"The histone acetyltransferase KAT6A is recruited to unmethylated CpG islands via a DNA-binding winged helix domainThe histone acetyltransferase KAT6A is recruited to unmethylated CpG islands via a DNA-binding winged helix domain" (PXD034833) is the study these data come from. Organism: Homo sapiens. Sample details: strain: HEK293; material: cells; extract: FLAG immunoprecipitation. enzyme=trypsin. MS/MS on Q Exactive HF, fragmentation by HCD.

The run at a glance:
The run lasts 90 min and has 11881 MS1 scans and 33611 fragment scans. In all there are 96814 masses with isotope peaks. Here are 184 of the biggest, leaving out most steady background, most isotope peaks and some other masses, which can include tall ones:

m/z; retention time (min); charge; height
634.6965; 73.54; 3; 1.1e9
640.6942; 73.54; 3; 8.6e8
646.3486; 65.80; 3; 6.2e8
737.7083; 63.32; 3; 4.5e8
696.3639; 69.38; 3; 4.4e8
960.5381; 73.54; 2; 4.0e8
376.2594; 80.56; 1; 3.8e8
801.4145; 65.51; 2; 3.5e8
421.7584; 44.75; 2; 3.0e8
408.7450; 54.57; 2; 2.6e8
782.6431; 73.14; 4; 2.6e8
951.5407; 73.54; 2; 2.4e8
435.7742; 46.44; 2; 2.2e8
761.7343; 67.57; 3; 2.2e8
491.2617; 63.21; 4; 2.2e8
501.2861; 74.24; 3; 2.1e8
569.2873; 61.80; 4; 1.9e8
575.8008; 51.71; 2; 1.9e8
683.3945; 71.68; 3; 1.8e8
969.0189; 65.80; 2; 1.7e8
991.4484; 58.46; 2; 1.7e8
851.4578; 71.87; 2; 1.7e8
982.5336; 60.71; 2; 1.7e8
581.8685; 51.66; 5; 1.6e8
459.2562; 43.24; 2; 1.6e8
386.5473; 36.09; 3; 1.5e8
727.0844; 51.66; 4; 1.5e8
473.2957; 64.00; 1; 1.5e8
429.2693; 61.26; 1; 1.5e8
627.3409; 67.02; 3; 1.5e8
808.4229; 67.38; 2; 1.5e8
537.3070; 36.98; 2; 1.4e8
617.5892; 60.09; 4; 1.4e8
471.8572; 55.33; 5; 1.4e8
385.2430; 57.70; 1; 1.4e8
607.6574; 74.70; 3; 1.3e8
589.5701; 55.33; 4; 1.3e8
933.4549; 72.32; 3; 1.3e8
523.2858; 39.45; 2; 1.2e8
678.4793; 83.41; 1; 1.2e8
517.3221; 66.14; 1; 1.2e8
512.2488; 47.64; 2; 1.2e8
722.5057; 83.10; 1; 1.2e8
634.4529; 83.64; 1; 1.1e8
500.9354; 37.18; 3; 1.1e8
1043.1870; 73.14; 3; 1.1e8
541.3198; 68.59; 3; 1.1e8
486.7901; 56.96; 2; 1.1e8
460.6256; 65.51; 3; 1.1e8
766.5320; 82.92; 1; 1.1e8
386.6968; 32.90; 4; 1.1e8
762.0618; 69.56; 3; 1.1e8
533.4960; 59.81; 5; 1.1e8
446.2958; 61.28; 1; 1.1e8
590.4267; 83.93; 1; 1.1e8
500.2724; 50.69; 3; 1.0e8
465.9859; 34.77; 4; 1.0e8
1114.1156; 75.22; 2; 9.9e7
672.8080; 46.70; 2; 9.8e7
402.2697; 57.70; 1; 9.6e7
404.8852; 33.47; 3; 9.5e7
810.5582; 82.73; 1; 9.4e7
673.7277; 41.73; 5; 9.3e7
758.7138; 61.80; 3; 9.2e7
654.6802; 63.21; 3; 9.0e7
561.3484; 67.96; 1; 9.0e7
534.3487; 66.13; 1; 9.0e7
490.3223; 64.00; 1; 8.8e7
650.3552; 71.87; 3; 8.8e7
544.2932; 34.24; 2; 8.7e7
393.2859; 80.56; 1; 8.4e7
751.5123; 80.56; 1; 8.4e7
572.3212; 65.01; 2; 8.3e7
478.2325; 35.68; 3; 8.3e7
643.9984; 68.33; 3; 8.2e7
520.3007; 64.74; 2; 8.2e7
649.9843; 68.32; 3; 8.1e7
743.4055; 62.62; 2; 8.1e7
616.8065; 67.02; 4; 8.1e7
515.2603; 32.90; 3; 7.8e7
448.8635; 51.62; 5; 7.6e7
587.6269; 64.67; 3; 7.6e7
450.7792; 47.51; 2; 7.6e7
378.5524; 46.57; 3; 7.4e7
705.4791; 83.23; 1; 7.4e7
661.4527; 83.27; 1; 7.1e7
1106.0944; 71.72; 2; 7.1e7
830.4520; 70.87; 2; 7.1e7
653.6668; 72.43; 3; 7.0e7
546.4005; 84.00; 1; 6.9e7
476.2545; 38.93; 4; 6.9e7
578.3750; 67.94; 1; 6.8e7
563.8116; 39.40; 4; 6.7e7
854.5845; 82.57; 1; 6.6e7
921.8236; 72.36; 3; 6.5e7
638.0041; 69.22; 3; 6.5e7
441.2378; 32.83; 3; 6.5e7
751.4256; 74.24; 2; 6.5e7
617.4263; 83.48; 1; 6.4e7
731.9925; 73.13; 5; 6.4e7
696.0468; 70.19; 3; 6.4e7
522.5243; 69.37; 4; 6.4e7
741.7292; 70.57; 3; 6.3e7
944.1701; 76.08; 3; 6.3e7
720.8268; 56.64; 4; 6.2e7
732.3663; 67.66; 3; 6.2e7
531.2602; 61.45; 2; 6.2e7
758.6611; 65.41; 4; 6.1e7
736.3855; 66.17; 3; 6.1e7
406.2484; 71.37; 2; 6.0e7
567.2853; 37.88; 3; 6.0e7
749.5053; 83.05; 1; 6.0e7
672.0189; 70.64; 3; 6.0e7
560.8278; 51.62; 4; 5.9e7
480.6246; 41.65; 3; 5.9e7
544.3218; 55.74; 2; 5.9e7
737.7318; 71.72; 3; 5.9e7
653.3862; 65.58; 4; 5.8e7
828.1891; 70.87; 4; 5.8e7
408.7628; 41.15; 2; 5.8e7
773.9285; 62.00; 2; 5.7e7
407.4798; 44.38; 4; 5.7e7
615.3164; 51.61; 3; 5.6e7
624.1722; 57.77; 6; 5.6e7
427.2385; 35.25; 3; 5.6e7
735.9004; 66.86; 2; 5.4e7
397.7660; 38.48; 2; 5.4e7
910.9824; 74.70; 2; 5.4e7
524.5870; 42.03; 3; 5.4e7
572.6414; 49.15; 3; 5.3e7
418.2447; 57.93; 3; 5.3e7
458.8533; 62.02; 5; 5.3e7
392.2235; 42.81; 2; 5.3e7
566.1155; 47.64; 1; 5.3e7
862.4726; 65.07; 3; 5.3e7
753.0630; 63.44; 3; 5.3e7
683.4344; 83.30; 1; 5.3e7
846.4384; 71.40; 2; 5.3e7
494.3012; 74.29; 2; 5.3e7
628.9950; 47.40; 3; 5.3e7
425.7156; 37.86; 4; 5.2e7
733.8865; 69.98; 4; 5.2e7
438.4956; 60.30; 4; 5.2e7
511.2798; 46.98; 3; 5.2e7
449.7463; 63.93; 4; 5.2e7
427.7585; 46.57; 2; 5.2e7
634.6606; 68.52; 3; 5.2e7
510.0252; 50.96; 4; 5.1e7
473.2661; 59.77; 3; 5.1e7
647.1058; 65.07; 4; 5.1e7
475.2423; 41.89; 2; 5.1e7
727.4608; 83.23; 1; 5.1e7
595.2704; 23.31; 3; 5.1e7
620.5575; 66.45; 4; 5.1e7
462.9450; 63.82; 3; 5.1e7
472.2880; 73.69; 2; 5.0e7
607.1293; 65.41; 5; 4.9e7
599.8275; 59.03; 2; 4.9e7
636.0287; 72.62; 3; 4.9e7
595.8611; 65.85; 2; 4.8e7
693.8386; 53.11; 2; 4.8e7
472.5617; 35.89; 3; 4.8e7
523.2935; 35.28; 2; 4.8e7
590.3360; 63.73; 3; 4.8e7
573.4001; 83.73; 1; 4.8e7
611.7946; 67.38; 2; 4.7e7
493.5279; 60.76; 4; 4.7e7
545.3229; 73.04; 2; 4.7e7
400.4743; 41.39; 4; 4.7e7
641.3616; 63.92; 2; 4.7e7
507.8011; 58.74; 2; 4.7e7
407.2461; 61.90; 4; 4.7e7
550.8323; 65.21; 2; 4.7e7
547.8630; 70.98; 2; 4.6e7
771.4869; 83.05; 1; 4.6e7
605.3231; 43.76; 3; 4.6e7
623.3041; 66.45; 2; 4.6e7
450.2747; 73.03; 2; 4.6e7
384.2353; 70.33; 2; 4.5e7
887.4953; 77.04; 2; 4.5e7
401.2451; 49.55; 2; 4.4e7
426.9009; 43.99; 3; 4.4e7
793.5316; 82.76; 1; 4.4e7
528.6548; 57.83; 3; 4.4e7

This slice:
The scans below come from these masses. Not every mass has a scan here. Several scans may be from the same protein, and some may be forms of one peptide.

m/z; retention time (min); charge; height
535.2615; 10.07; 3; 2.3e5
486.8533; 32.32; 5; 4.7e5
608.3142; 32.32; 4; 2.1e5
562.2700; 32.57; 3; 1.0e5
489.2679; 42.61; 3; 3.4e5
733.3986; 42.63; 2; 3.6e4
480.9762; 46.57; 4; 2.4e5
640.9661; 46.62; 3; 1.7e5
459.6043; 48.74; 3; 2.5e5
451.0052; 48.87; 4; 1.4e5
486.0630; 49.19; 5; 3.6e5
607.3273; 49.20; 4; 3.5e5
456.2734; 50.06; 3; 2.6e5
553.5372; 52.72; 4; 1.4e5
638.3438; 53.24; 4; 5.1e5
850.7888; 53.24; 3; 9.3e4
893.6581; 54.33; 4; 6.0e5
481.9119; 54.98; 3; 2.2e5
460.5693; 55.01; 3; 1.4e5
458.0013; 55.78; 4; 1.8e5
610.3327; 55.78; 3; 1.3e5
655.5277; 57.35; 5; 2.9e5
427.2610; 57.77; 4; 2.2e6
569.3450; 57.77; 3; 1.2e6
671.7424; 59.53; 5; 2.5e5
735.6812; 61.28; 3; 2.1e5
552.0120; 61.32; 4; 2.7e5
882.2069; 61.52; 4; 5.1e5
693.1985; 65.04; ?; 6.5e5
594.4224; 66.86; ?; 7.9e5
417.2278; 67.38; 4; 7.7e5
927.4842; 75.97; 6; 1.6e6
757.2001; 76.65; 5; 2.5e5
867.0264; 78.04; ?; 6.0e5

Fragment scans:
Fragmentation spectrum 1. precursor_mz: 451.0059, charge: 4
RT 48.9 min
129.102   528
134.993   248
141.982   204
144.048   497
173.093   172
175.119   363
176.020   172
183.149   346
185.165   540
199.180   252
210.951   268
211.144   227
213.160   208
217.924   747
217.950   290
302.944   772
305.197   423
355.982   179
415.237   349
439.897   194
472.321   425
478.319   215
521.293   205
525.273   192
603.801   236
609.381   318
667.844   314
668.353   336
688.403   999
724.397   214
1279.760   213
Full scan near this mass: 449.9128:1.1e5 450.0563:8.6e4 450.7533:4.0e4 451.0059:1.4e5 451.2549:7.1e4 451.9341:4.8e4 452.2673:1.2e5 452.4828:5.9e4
Annotated peaks: 175.119: y1 | 472.321: y4 | 609.381: y5 | 305.197: y5^2+ | 603.801: y10^2+ | 667.844: y11^2+ | 724.397: y12^2+ | 415.237: y14^4+
Putative peptide: AAPLLKEEMAHHALLR picked at isotope +1
Match confidence: 90%

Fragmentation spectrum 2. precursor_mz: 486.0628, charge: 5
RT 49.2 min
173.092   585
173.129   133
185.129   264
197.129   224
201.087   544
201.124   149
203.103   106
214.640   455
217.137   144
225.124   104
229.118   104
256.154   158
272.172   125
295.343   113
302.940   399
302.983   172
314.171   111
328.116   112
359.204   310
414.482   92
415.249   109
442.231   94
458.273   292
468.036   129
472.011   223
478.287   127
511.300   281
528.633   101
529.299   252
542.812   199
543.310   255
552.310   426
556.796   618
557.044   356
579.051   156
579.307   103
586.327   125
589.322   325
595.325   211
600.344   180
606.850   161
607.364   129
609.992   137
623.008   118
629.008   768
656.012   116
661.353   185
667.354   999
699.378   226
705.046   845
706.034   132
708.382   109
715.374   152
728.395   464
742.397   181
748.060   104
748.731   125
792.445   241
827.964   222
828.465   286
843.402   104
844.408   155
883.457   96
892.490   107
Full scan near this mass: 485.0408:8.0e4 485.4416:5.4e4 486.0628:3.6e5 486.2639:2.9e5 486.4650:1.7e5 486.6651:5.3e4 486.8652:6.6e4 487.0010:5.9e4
Annotated peaks: 272.172: y2 | 214.640: y3^2+ | 478.287: y8^2+ | 542.812: y9^2+ | 606.850: y10^2+ | 728.395: y12^2+ | 792.445: y13^2+ | 528.633: y13^3+ | 827.964: y14^2+ | 552.310: y14^3+ | 892.490: y15^2+ | 595.325: y15^3+ | 629.008: y16^3+ | 667.354: y17^3+ | 705.046: y18^3+ | 748.060: y19^3+ | 185.129: b2 | 314.171: b3 | 843.402: b8 | 173.092: int. AE-CO | 173.129: int. SL-CO | 201.087: int. AE | 201.124: int. SL | 229.118: int. LD | 543.310: y9^2+ iso1 | 828.465: y14^2+ iso1
Putative peptide: IAELDTEAKNEKESLVIDRPR
Match confidence: 99%
Likely also present: LAVDKSASLKNVDAAVSPR, charge 4, m/z 486.03; its peaks: 359.204: y3 | 458.273: y4 | 600.344: y6 | 715.374: y7

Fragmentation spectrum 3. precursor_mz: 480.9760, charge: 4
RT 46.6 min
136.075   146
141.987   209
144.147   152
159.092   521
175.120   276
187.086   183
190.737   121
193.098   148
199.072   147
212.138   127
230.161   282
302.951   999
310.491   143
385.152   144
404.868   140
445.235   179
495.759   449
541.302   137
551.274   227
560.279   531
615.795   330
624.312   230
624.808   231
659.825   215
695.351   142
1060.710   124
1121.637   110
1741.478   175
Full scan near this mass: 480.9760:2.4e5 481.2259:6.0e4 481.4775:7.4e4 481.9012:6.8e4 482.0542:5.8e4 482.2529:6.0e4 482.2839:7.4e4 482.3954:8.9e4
Annotated peaks: 175.120: y1 | 230.161: y3^2+ | 445.235: y6^2+ | 495.759: y7^2+ | 560.279: y8^2+ | 624.312: y9^2+ | 659.825: y10^2+ | 695.351: y11^2+ | 551.274: y8-H2O^2+ | 615.795: y9-NH3^2+ | 199.072: b2-H2O | 385.152: b3-H2O | 159.092: Imm-W | 624.808: y9^2+ iso1
Putative peptide: ESWEAAQETWEDKRR
Match confidence: 99%

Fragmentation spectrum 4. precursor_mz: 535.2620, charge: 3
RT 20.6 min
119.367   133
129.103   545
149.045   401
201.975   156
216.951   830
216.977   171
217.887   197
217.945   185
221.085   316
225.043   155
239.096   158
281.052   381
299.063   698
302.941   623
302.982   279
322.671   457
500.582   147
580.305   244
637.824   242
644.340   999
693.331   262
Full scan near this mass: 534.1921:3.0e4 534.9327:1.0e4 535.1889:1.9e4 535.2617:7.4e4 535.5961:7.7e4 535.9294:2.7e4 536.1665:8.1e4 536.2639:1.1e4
Annotated peaks: no assignments
Putative peptide: unassigned

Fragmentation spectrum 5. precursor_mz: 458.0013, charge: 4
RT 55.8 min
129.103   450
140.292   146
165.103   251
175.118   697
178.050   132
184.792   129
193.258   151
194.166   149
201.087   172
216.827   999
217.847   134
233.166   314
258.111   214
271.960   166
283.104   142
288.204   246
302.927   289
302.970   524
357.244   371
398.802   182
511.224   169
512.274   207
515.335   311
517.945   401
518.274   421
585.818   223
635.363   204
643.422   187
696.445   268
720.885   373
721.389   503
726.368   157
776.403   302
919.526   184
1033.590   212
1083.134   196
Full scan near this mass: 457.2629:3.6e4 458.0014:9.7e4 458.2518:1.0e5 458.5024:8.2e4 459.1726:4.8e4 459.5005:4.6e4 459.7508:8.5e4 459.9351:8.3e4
Annotated peaks: 175.118: y1 | 288.204: y2 | 515.335: y4 | 643.422: y5 | 919.526: y7 | 1033.590: y8 | 585.818: y9^2+ | 635.363: y10^2+ | 720.885: y12^2+ | 776.403: y13-NH3^2+ | 233.166: a2 | 721.389: y12^2+ iso1
Putative peptide: IFQGNVHNFEKNLLR
Match confidence: 99%

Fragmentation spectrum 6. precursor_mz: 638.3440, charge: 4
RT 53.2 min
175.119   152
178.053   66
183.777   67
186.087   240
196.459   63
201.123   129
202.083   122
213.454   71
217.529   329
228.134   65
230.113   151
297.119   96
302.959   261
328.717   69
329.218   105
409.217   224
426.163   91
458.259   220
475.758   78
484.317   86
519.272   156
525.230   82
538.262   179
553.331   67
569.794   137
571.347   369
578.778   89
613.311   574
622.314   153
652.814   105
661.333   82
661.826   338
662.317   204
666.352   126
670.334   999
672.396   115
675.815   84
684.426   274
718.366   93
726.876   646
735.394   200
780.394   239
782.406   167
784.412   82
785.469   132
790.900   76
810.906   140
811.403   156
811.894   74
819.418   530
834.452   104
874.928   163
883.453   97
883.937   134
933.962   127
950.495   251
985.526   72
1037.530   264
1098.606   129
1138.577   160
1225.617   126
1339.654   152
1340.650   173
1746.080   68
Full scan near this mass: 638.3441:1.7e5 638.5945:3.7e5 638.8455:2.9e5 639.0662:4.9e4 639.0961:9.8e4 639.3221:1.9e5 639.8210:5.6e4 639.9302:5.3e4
Annotated peaks: 175.119: y1 | 409.217: y3 | 538.262: y4 | 666.352: y5 | 780.394: y6 | 950.495: y8 | 475.758: y8^2+ | 1037.530: y9 | 519.272: y9^2+ | 1138.577: y10 | 569.794: y10^2+ | 1225.617: y11 | 613.311: y11^2+ | 1339.654: y12 | 670.334: y12^2+ | 726.876: y13^2+ | 790.900: y14^2+ | 819.418: y15^2+ | 883.453: y16^2+ | 933.962: y17^2+ | 201.123: b2 | 329.218: b3 | 458.259: b4 | 571.347: b5 | 684.426: b6 | 785.469: b7 | 1098.606: b10 | 661.333: y12-H2O^2+ | 661.826: y12-NH3^2+ | 718.366: y13-NH3^2+ | 782.406: y14-NH3^2+ | 810.906: y15-NH3^2+ | 874.928: y16-NH3^2+ | 553.331: b5-H2O | 186.087: int. QG | 202.083: int. NS | 228.134: int. IN | 230.113: int. TQ | 811.403: y15-NH3^2+ iso1 | 1340.650: y12 iso1
Putative peptide: ISKEILTQGQINSTSGLNKESFR
Match confidence: 99%

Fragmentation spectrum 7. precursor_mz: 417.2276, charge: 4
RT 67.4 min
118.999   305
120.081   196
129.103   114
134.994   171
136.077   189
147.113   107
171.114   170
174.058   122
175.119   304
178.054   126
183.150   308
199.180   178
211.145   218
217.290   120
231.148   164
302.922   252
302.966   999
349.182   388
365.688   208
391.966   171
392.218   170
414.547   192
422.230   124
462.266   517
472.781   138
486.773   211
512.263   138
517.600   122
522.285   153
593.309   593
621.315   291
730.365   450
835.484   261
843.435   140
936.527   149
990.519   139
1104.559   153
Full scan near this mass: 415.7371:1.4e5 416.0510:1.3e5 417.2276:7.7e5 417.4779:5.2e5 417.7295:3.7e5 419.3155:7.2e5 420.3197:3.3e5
Annotated peaks: 175.119: y1 | 349.182: y3 | 462.266: y4 | 593.309: y5 | 730.365: y6 | 365.688: y6^2+ | 422.230: y7^2+ | 990.519: y8 | 1104.559: y9 | 621.315: y10^2+ | 414.547: y10^3+ | 522.285: y13^3+ | 391.966: y13^4+ | 936.527: b8 | 171.114: a2 | 183.150: int. PL-CO | 211.145: int. PL | 512.263: int. LHNF | 120.081: Imm-F | 392.218: y13^4+ iso1
Putative peptide: TPLLHNFLHMLSSR
Match confidence: 99%

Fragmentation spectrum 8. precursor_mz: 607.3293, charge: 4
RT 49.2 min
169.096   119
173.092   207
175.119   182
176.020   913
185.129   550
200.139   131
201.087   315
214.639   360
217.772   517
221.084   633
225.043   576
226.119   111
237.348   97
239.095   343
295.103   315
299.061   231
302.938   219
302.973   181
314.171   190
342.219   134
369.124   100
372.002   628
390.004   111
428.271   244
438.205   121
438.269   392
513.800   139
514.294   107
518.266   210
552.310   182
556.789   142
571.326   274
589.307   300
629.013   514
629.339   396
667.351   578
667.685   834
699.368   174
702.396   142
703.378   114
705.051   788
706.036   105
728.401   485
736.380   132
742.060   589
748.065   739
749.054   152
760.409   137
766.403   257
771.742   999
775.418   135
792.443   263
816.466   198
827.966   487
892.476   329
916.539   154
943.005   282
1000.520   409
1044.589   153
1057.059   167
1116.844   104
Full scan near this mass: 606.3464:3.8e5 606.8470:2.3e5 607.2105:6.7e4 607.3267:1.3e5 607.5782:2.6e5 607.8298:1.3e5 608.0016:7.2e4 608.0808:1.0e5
The same neutral mass as scan 2, in a different charge state and at about the same time. The peaks in common include scan 2's y13^2+, y14^2+, y14^3+, y15^2+, y16^3+, y17^3+, y18^3+ and y19^3+.
Annotated peaks: 175.119: y1 | 428.271: y3 | 214.639: y3^2+ | 728.401: y12^2+ | 792.443: y13^2+ | 827.966: y14^2+ | 552.310: y14^3+ | 892.476: y15^2+ | 943.005: y16^2+ | 629.013: y16^3+ | 1000.520: y17^2+ | 667.351: y17^3+ | 1057.059: y18^2+ | 705.051: y18^3+ | 748.065: y19^3+ | 771.742: y20^3+ | 185.129: b2 | 314.171: b3 | 736.380: b13^2+ | 173.092: int. AE-CO | 200.139: int. AK | 201.087: int. AE | 667.685: y17^3+ iso1
Putative peptide: IAELDTEAKNEKESLVIDRPR
Match confidence: 99%

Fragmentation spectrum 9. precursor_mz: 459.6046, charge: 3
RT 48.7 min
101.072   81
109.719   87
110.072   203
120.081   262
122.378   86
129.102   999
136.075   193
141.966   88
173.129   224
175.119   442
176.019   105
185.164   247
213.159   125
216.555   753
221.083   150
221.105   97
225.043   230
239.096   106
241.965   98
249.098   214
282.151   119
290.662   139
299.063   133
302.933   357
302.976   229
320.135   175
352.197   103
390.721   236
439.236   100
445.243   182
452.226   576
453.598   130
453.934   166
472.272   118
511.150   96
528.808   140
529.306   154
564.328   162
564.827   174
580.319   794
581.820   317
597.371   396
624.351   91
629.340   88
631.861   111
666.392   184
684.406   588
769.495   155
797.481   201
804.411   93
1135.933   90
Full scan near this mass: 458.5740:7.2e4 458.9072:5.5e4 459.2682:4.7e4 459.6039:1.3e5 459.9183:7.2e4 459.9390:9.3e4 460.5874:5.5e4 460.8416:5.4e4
Annotated peaks: 175.119: y1 | 452.226: y3 | 580.319: y4 | 290.662: y4^2+ | 390.721: y6^2+ | 597.371: b5 | 684.406: b6 | 797.481: b7 | 282.151: y4-NH3^2+ | 439.236: y7-H2O^2+ | 666.392: b6-H2O | 769.495: a7 | 453.598: p-H2O^3+ | 453.934: p-NH3^3+ | 136.075: Imm-Y
Putative peptide: LRLVDSIKNYR
Match confidence: 99%

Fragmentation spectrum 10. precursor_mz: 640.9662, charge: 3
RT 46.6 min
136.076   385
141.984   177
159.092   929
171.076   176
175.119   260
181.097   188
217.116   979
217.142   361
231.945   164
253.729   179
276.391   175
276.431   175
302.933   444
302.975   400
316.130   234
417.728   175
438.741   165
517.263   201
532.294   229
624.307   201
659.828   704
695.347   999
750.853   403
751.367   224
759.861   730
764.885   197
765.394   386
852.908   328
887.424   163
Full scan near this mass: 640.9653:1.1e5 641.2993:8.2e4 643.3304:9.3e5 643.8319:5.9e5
Same neutral mass as scan 3, at another charge and at about the same time. Recurring here: that scan's y1, y9^2+, y10^2+ and y11^2+.
Annotated peaks: 175.119: y1 | 624.307: y9^2+ | 659.828: y10^2+ | 695.347: y11^2+ | 759.861: y12^2+ | 852.908: y13^2+ | 887.424: y14-H2O^2+ | 316.130: int. WE | 159.092: Imm-W
Putative peptide: ESWEAAQETWEDKRR
Match confidence: 90%

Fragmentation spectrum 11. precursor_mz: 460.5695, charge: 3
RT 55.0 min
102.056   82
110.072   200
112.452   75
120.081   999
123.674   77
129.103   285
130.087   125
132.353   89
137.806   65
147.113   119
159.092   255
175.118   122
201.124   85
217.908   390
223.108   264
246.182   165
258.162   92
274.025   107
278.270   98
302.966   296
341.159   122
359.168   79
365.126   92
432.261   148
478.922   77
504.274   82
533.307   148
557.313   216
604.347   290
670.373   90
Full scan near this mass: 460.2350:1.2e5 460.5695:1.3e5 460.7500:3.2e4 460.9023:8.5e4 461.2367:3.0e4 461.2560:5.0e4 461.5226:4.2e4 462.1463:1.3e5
Annotated peaks: no assignments
Putative peptide: unidentified

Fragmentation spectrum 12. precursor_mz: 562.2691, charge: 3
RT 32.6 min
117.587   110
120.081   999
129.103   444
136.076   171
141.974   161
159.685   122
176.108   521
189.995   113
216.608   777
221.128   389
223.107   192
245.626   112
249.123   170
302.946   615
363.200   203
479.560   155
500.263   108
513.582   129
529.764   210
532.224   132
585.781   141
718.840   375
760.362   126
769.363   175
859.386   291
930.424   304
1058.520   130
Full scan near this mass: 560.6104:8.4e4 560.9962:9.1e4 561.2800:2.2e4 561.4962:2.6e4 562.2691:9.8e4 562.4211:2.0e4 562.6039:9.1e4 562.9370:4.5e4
Annotated peaks: 363.200: y3 | 859.386: y7 | 930.424: y8 | 1058.520: y9 | 529.764: y9^2+ | 718.840: y12^2+ | 479.560: y12^3+ | 769.363: y13^2+ | 249.123: b2 | 760.362: y13-H2O^2+ | 221.128: a2 | 120.081: Imm-F | 136.076: Imm-Y
Putative peptide: FTSYQKATEEHSTR
Match confidence: 99%

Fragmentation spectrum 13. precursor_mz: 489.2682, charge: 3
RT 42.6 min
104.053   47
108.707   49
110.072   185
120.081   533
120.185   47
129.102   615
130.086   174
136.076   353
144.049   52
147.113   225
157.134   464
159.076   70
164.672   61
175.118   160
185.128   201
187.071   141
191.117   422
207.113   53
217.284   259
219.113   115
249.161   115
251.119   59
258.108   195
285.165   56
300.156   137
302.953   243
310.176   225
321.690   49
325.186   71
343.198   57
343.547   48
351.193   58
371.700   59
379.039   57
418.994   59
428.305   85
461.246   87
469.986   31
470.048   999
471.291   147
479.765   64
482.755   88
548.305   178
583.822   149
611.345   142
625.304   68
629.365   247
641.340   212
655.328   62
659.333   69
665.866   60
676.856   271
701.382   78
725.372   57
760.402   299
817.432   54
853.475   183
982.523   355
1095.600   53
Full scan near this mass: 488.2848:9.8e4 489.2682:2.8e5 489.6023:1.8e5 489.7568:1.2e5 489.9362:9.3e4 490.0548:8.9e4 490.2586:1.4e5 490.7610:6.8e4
Annotated peaks: 147.113: y1 | 310.176: y2 | 611.345: y5 | 853.475: y7 | 982.523: y8 | 1095.600: y9 | 548.305: y9^2+ | 583.822: y10^2+ | 641.340: y11^2+ | 676.856: y12^2+ | 185.128: b2 | 300.156: b3 | 129.102: y1-H2O | 130.086: y1-NH3 | 482.755: y8-H2O^2+ | 157.134: a2 | 258.108: int. ADA | 136.076: Imm-Y
Putative peptide: IADAIENKTTVYK
Match confidence: 99%

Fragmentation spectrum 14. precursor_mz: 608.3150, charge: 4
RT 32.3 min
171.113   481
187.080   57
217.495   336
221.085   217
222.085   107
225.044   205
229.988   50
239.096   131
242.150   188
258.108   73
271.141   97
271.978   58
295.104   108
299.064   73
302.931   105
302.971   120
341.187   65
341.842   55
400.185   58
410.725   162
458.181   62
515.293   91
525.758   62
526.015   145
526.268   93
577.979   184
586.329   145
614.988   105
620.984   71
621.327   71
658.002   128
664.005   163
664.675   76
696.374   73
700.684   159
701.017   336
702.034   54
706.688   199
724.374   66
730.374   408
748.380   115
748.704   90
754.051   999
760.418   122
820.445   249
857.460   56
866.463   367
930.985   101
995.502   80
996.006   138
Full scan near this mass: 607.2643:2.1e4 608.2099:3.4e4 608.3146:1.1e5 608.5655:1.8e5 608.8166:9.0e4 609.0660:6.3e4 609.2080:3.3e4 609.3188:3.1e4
Annotated peaks: 515.293: y5 | 586.329: y6 | 820.445: y8 | 410.725: y8^2+ | 696.374: y13^2+ | 760.418: y14^2+ | 866.463: y16^2+ | 577.979: y16^3+ | 930.985: y17^2+ | 620.984: y17^3+ | 995.502: y18^2+ | 664.005: y18^3+ | 706.688: y19^3+ | 730.374: y20^3+ | 754.051: y21^3+ | 171.113: b2 | 242.150: b3 | 857.460: y16-H2O^2+ | 258.108: int. QE | 271.141: int. AAQ | 400.185: int. AAQE | 996.006: y18^2+ iso1
Putative peptide: AVAAQEEPDKEGKEKPHAGVSPR
Match confidence: 99%

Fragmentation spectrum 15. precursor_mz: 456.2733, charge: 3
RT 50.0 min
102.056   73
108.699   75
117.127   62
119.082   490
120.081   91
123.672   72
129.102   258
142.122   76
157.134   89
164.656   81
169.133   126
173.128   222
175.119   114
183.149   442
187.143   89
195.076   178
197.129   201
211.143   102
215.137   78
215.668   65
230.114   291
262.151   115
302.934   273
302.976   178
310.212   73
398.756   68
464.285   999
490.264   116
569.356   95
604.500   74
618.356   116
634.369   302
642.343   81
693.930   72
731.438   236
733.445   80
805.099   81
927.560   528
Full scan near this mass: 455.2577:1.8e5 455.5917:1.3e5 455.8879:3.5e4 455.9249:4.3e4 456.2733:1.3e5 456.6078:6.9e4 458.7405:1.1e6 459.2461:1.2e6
Annotated peaks: 175.119: y1 | 262.151: y2 | 490.264: y4 | 618.356: y5 | 731.438: y6 | 927.560: y8 | 464.285: y8^2+ | 569.356: y10^2+ | 230.114: b2 | 310.212: int. IPV | 102.056: Imm-E
Putative peptide: TQPIPVLKVESR
Match confidence: 99%

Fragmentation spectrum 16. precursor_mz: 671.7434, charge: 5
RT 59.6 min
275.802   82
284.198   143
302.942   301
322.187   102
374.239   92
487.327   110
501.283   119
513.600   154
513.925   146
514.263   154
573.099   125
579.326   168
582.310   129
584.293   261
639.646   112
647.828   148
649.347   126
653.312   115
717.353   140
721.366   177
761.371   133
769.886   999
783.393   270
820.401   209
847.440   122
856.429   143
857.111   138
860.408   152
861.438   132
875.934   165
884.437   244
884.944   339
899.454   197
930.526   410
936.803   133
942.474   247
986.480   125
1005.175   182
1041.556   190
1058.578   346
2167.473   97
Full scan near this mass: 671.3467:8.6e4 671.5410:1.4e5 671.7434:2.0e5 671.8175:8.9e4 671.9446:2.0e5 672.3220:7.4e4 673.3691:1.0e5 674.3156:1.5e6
Annotated peaks: 582.310: y9^2+ | 647.828: y10^2+ | 721.366: y11^2+ | 769.886: y12^2+ | 513.600: y12^3+ | 820.401: y13^2+ | 884.437: y14^2+ | 856.429: y21^3+ | 899.454: y22^3+ | 761.371: y12-NH3^2+ | 875.934: y14-NH3^2+ | 884.944: y14^2+ iso1
Putative peptide: LNLGMQEYRVPQGVQTPFMTHQEHSIRR picked at isotope +2
Match confidence: 85%

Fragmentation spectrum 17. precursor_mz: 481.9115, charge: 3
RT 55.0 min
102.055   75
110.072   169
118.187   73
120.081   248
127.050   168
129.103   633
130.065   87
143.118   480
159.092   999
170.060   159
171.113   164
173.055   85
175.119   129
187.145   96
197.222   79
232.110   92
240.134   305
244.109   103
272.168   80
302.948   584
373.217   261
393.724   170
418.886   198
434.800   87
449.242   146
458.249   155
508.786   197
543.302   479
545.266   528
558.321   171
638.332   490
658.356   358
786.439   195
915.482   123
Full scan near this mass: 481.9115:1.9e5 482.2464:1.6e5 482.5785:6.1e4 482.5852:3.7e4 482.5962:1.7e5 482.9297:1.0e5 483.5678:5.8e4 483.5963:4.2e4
Annotated peaks: 175.119: y1 | 272.168: y2 | 373.217: y3 | 545.266: y5 | 658.356: y6 | 786.439: y7 | 393.724: y7^2+ | 915.482: y8 | 458.249: y8^2+ | 543.302: y10^2+ | 173.055: b2 | 449.242: y8-H2O^2+ | 143.118: int. GI-CO | 171.113: int. GI | 244.109: int. WG | 102.055: Imm-E | 159.092: Imm-W
Putative peptide: GDWGIEKLGDTPR
Match confidence: 99%

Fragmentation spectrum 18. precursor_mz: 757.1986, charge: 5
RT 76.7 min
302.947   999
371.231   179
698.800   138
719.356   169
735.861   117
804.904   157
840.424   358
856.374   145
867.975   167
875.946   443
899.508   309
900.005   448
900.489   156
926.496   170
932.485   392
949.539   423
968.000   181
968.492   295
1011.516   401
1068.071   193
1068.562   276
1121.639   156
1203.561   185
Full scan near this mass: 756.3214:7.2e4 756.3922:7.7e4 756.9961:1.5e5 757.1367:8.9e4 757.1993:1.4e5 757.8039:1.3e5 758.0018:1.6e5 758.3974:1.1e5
Annotated peaks: 804.904: y14^2+ | 840.424: y15^2+ | 875.946: y16^2+ | 932.485: y17^2+ | 968.000: y18^2+ | 1011.516: y19^2+ | 1068.071: y20^2+ | 926.496: b10
Putative peptide: SGEKPLLGGSLMEYAILSAIAAMNEPKTC(cam)STTALKK picked at isotope +1
Match confidence: 60%

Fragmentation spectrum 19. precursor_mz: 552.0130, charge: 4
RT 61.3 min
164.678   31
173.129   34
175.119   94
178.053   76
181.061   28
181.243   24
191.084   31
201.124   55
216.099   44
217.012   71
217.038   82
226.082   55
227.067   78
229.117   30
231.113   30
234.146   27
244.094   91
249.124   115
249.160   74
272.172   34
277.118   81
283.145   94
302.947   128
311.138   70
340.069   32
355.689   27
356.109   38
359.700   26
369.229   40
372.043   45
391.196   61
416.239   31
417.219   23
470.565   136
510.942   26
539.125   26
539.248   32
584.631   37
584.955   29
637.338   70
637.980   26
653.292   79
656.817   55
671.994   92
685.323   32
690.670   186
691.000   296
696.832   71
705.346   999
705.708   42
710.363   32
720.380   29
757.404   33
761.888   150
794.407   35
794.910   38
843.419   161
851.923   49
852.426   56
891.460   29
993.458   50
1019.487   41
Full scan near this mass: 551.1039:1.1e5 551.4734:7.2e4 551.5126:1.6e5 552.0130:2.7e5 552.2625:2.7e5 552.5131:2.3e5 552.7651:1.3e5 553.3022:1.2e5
Annotated peaks: 175.119: y1 | 391.196: y3 | 653.292: y5 | 993.458: y8 | 656.817: y10^2+ | 705.346: y11^2+ | 470.565: y11^3+ | 761.888: y12^2+ | 843.419: y13^2+ | 244.094: b2 | 696.832: y11-NH3^2+ | 226.082: b2-H2O | 227.067: b2-NH3 | 356.109: b3-NH3 | 710.363: b11-H2O^2+ | 216.099: a2 | 249.124: int. EF-CO | 277.118: int. EF | 283.145: int. FY-CO | 311.138: int. FY | 757.404: int. PYRPKD
Putative peptide: DQEFYIPYRPKDFDSER
Match confidence: 99%

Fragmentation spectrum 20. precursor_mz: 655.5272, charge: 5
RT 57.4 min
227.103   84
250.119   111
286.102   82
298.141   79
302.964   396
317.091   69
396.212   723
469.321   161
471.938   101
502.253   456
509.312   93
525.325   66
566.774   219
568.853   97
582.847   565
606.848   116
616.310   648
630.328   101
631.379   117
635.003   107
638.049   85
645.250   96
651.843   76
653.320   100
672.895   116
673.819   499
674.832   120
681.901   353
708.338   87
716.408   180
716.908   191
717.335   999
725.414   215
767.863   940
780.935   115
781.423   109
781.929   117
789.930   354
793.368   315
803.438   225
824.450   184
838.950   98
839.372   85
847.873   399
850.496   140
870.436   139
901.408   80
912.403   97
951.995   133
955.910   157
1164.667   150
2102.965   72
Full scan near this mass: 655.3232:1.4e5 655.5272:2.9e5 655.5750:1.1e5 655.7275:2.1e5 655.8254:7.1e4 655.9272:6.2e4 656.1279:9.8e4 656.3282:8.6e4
Annotated peaks: 396.212: y6^2+ | 502.253: y8^2+ | 566.774: y9^2+ | 616.310: y10^2+ | 673.819: y11^2+ | 717.335: y12^2+ | 767.863: y13^2+ | 847.873: y14^2+ | 912.403: y15^2+ | 955.910: y16^2+ | 509.312: b10^2+ | 1164.667: b11 | 582.847: b11^2+ | 631.379: b12^2+ | 681.901: b13^2+ | 725.414: b14^2+ | 789.930: b15^2+ | 708.338: y12-H2O^2+ | 839.372: y14-NH3^2+ | 672.895: b13-H2O^2+ | 716.408: b14-H2O^2+ | 716.908: b14-NH3^2+ | 780.935: b15-H2O^2+ | 781.423: b15-NH3^2+ | 227.103: int. EP | 781.929: b15-NH3^2+ iso1
Putative peptide: KLGPGRPLPTFPTSEC(cam)TSDVEPDTREMVR picked at isotope +1
Match confidence: 90%

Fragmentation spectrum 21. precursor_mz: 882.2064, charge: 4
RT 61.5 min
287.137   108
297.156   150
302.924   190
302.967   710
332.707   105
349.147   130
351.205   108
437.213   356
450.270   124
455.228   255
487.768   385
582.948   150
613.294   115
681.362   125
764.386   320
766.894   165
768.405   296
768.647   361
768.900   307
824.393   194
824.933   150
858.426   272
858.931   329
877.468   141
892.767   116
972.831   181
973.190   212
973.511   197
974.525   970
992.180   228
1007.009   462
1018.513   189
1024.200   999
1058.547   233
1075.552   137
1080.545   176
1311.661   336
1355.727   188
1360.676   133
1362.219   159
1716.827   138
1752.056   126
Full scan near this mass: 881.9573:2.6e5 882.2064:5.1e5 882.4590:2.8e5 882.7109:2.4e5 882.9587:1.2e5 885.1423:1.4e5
Annotated peaks: 764.386: y7 | 877.468: y8 | 974.525: y9 | 487.768: y9^2+ | 858.426: y17^2+ | 1007.009: y20^2+ | 1075.552: y21^2+ | 1360.676: y27^2+ | 972.831: y29^3+ | 1024.200: y31^3+ | 287.137: b4 | 455.228: b6 | 437.213: b6-H2O | 1058.547: b13-H2O | 297.156: int. AGPA | 450.270: int. PGPVV | 858.931: y17^2+ iso1
Putative peptide: ASAGPAPGPVVTAEGLHPSLPSPTGNSTPLGSSKETR picked at isotope +1
Match confidence: 90%

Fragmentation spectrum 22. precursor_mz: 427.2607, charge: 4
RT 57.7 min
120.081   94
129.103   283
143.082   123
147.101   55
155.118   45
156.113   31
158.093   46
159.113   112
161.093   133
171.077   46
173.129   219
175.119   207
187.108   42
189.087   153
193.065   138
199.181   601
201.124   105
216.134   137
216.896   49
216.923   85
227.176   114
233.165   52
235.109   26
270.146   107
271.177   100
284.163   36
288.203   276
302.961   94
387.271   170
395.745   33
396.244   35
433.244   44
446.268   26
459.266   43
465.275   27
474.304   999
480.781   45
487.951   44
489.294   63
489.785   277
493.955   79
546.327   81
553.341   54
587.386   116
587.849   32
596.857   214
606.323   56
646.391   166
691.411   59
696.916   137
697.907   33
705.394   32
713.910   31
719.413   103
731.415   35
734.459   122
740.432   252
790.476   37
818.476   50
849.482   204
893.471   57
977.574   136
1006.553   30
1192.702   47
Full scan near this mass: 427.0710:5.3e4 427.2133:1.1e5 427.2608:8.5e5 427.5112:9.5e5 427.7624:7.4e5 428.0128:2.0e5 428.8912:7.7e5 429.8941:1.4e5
Annotated peaks: 175.119: y1 | 288.203: y2 | 387.271: y3 | 474.304: y4 | 587.386: y5 | 734.459: y6 | 849.482: y7 | 977.574: y8 | 489.294: y8^2+ | 553.341: y9^2+ | 1192.702: y10 | 596.857: y10^2+ | 646.391: y11^2+ | 696.916: y12^2+ | 740.432: y13^2+ | 493.955: y13^3+ | 227.176: b2 | 158.093: y1-NH3 | 271.177: y2-NH3 | 480.781: y8-NH3^2+ | 587.849: y10-H2O^2+ | 199.181: a2 | 159.113: int. VS-CO | 161.093: int. ST-CO | 171.077: int. ST-H2O | 173.129: int. IS-CO | 187.108: int. VS | 189.087: int. ST | 201.124: int. IS | 216.134: int. SK | 120.081: Imm-F
Putative peptide: LISTVSKKDFISVLR
Match confidence: 99%

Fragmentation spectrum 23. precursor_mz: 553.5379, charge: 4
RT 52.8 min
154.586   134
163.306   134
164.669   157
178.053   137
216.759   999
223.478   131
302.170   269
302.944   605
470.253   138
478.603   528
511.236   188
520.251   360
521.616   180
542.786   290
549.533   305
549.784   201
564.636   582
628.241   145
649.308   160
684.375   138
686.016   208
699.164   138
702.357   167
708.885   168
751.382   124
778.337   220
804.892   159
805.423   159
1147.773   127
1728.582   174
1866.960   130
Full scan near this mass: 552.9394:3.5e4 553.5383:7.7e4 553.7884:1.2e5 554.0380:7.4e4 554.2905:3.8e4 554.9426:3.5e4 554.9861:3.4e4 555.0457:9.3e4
Annotated peaks: 302.170: y5^2+ | 478.603: y12^3+ | 521.616: y13^3+ | 564.636: y14^3+ | 520.251: b4 | 778.337: b6 | 511.236: b8^2+ | 804.892: b13^2+ | 708.885: y12-NH3^2+
Putative peptide: RFTDEESRVFLLDRGNTR
Match confidence: 90%

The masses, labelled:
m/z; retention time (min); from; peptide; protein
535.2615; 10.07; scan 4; not assigned; -
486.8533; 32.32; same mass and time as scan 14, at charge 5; AVAAQEEPDKEGKEKPHAGVSPR; RSBN1
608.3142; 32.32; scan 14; AVAAQEEPDKEGKEKPHAGVSPR; RSBN1
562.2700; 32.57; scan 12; FTSYQKATEEHSTR; BCLAF1
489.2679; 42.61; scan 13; IADAIENKTTVYK; GNL3L
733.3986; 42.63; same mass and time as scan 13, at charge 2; IADAIENKTTVYK; GNL3L
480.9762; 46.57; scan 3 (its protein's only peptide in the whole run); ESWEAAQETWEDKRR; ART5 (rests on one peptide)
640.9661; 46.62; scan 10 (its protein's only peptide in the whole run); ESWEAAQETWEDKRR; ART5 (rests on one peptide)
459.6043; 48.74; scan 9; LRLVDSIKNYR; DDX54
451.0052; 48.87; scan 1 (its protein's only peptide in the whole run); AAPLLKEEMAHHALLR picked at isotope +1; ART5 (rests on one peptide)
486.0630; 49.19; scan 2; IAELDTEAKNEKESLVIDRPR; CHD6
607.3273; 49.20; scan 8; IAELDTEAKNEKESLVIDRPR; CHD6
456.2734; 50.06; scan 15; TQPIPVLKVESR; RSBN1
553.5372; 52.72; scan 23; RFTDEESRVFLLDRGNTR; BCLAF1
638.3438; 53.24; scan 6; ISKEILTQGQINSTSGLNKESFR; RSBN1
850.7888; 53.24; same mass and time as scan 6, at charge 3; ISKEILTQGQINSTSGLNKESFR; RSBN1
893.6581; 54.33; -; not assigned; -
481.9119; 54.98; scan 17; GDWGIEKLGDTPR; BBX
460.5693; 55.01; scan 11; not assigned; -
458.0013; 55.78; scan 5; IFQGNVHNFEKNLLR; SNRNP40
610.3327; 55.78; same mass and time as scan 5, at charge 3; IFQGNVHNFEKNLLR; SNRNP40
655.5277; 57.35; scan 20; KLGPGRPLPTFPTSEC(cam)TSDVEPDTREMVR picked at isotope +1; DDX54
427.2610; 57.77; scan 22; LISTVSKKDFISVLR; RRP15
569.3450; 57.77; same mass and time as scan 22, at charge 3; LISTVSKKDFISVLR; RRP15
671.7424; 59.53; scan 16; LNLGMQEYRVPQGVQTPFMTHQEHSIRR picked at isotope +2; RSBN1
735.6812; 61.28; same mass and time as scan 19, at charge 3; DQEFYIPYRPKDFDSER; DDX54
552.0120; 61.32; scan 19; DQEFYIPYRPKDFDSER; DDX54
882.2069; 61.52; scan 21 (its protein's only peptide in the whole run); ASAGPAPGPVVTAEGLHPSLPSPTGNSTPLGSSKETR picked at isotope +1; TBC1D10B (rests on one peptide)
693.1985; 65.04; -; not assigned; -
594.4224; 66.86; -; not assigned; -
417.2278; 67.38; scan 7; TPLLHNFLHMLSSR; AMBRA1
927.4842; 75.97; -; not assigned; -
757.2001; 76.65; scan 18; SGEKPLLGGSLMEYAILSAIAAMNEPKTC(cam)STTALKK picked at isotope +1 (uncertain); HP1BP3, if the peptide is right
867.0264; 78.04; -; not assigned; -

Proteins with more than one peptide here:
- Scans 1, 3 and 10: 2 peptides of Ecto-ADP-ribosyltransferase 5 (ART5, Q96L15). These scans cover residues 50-80 of its 291 residues.
- Scans 6, 14, 15 and 16: 4 peptides of Lysine-specific demethylase 9 (RSBN1, Q5VWQ0). These scans cover residues 61-83, 288-310, 320-347 and 774-785 of its 802 residues.
- Scans 9, 19 and 20: 3 peptides of ATP-dependent RNA helicase DDX54 (DDX54, Q8TDD1). These scans cover residues 58-86, 560-570 and 677-693 of its 881 residues.
- Scans 12 and 23: 2 peptides of Bcl-2-associated transcription factor 1 (BCLAF1, Q9NYF8). These scans cover residues 339-356 and 632-645 of its 920 residues.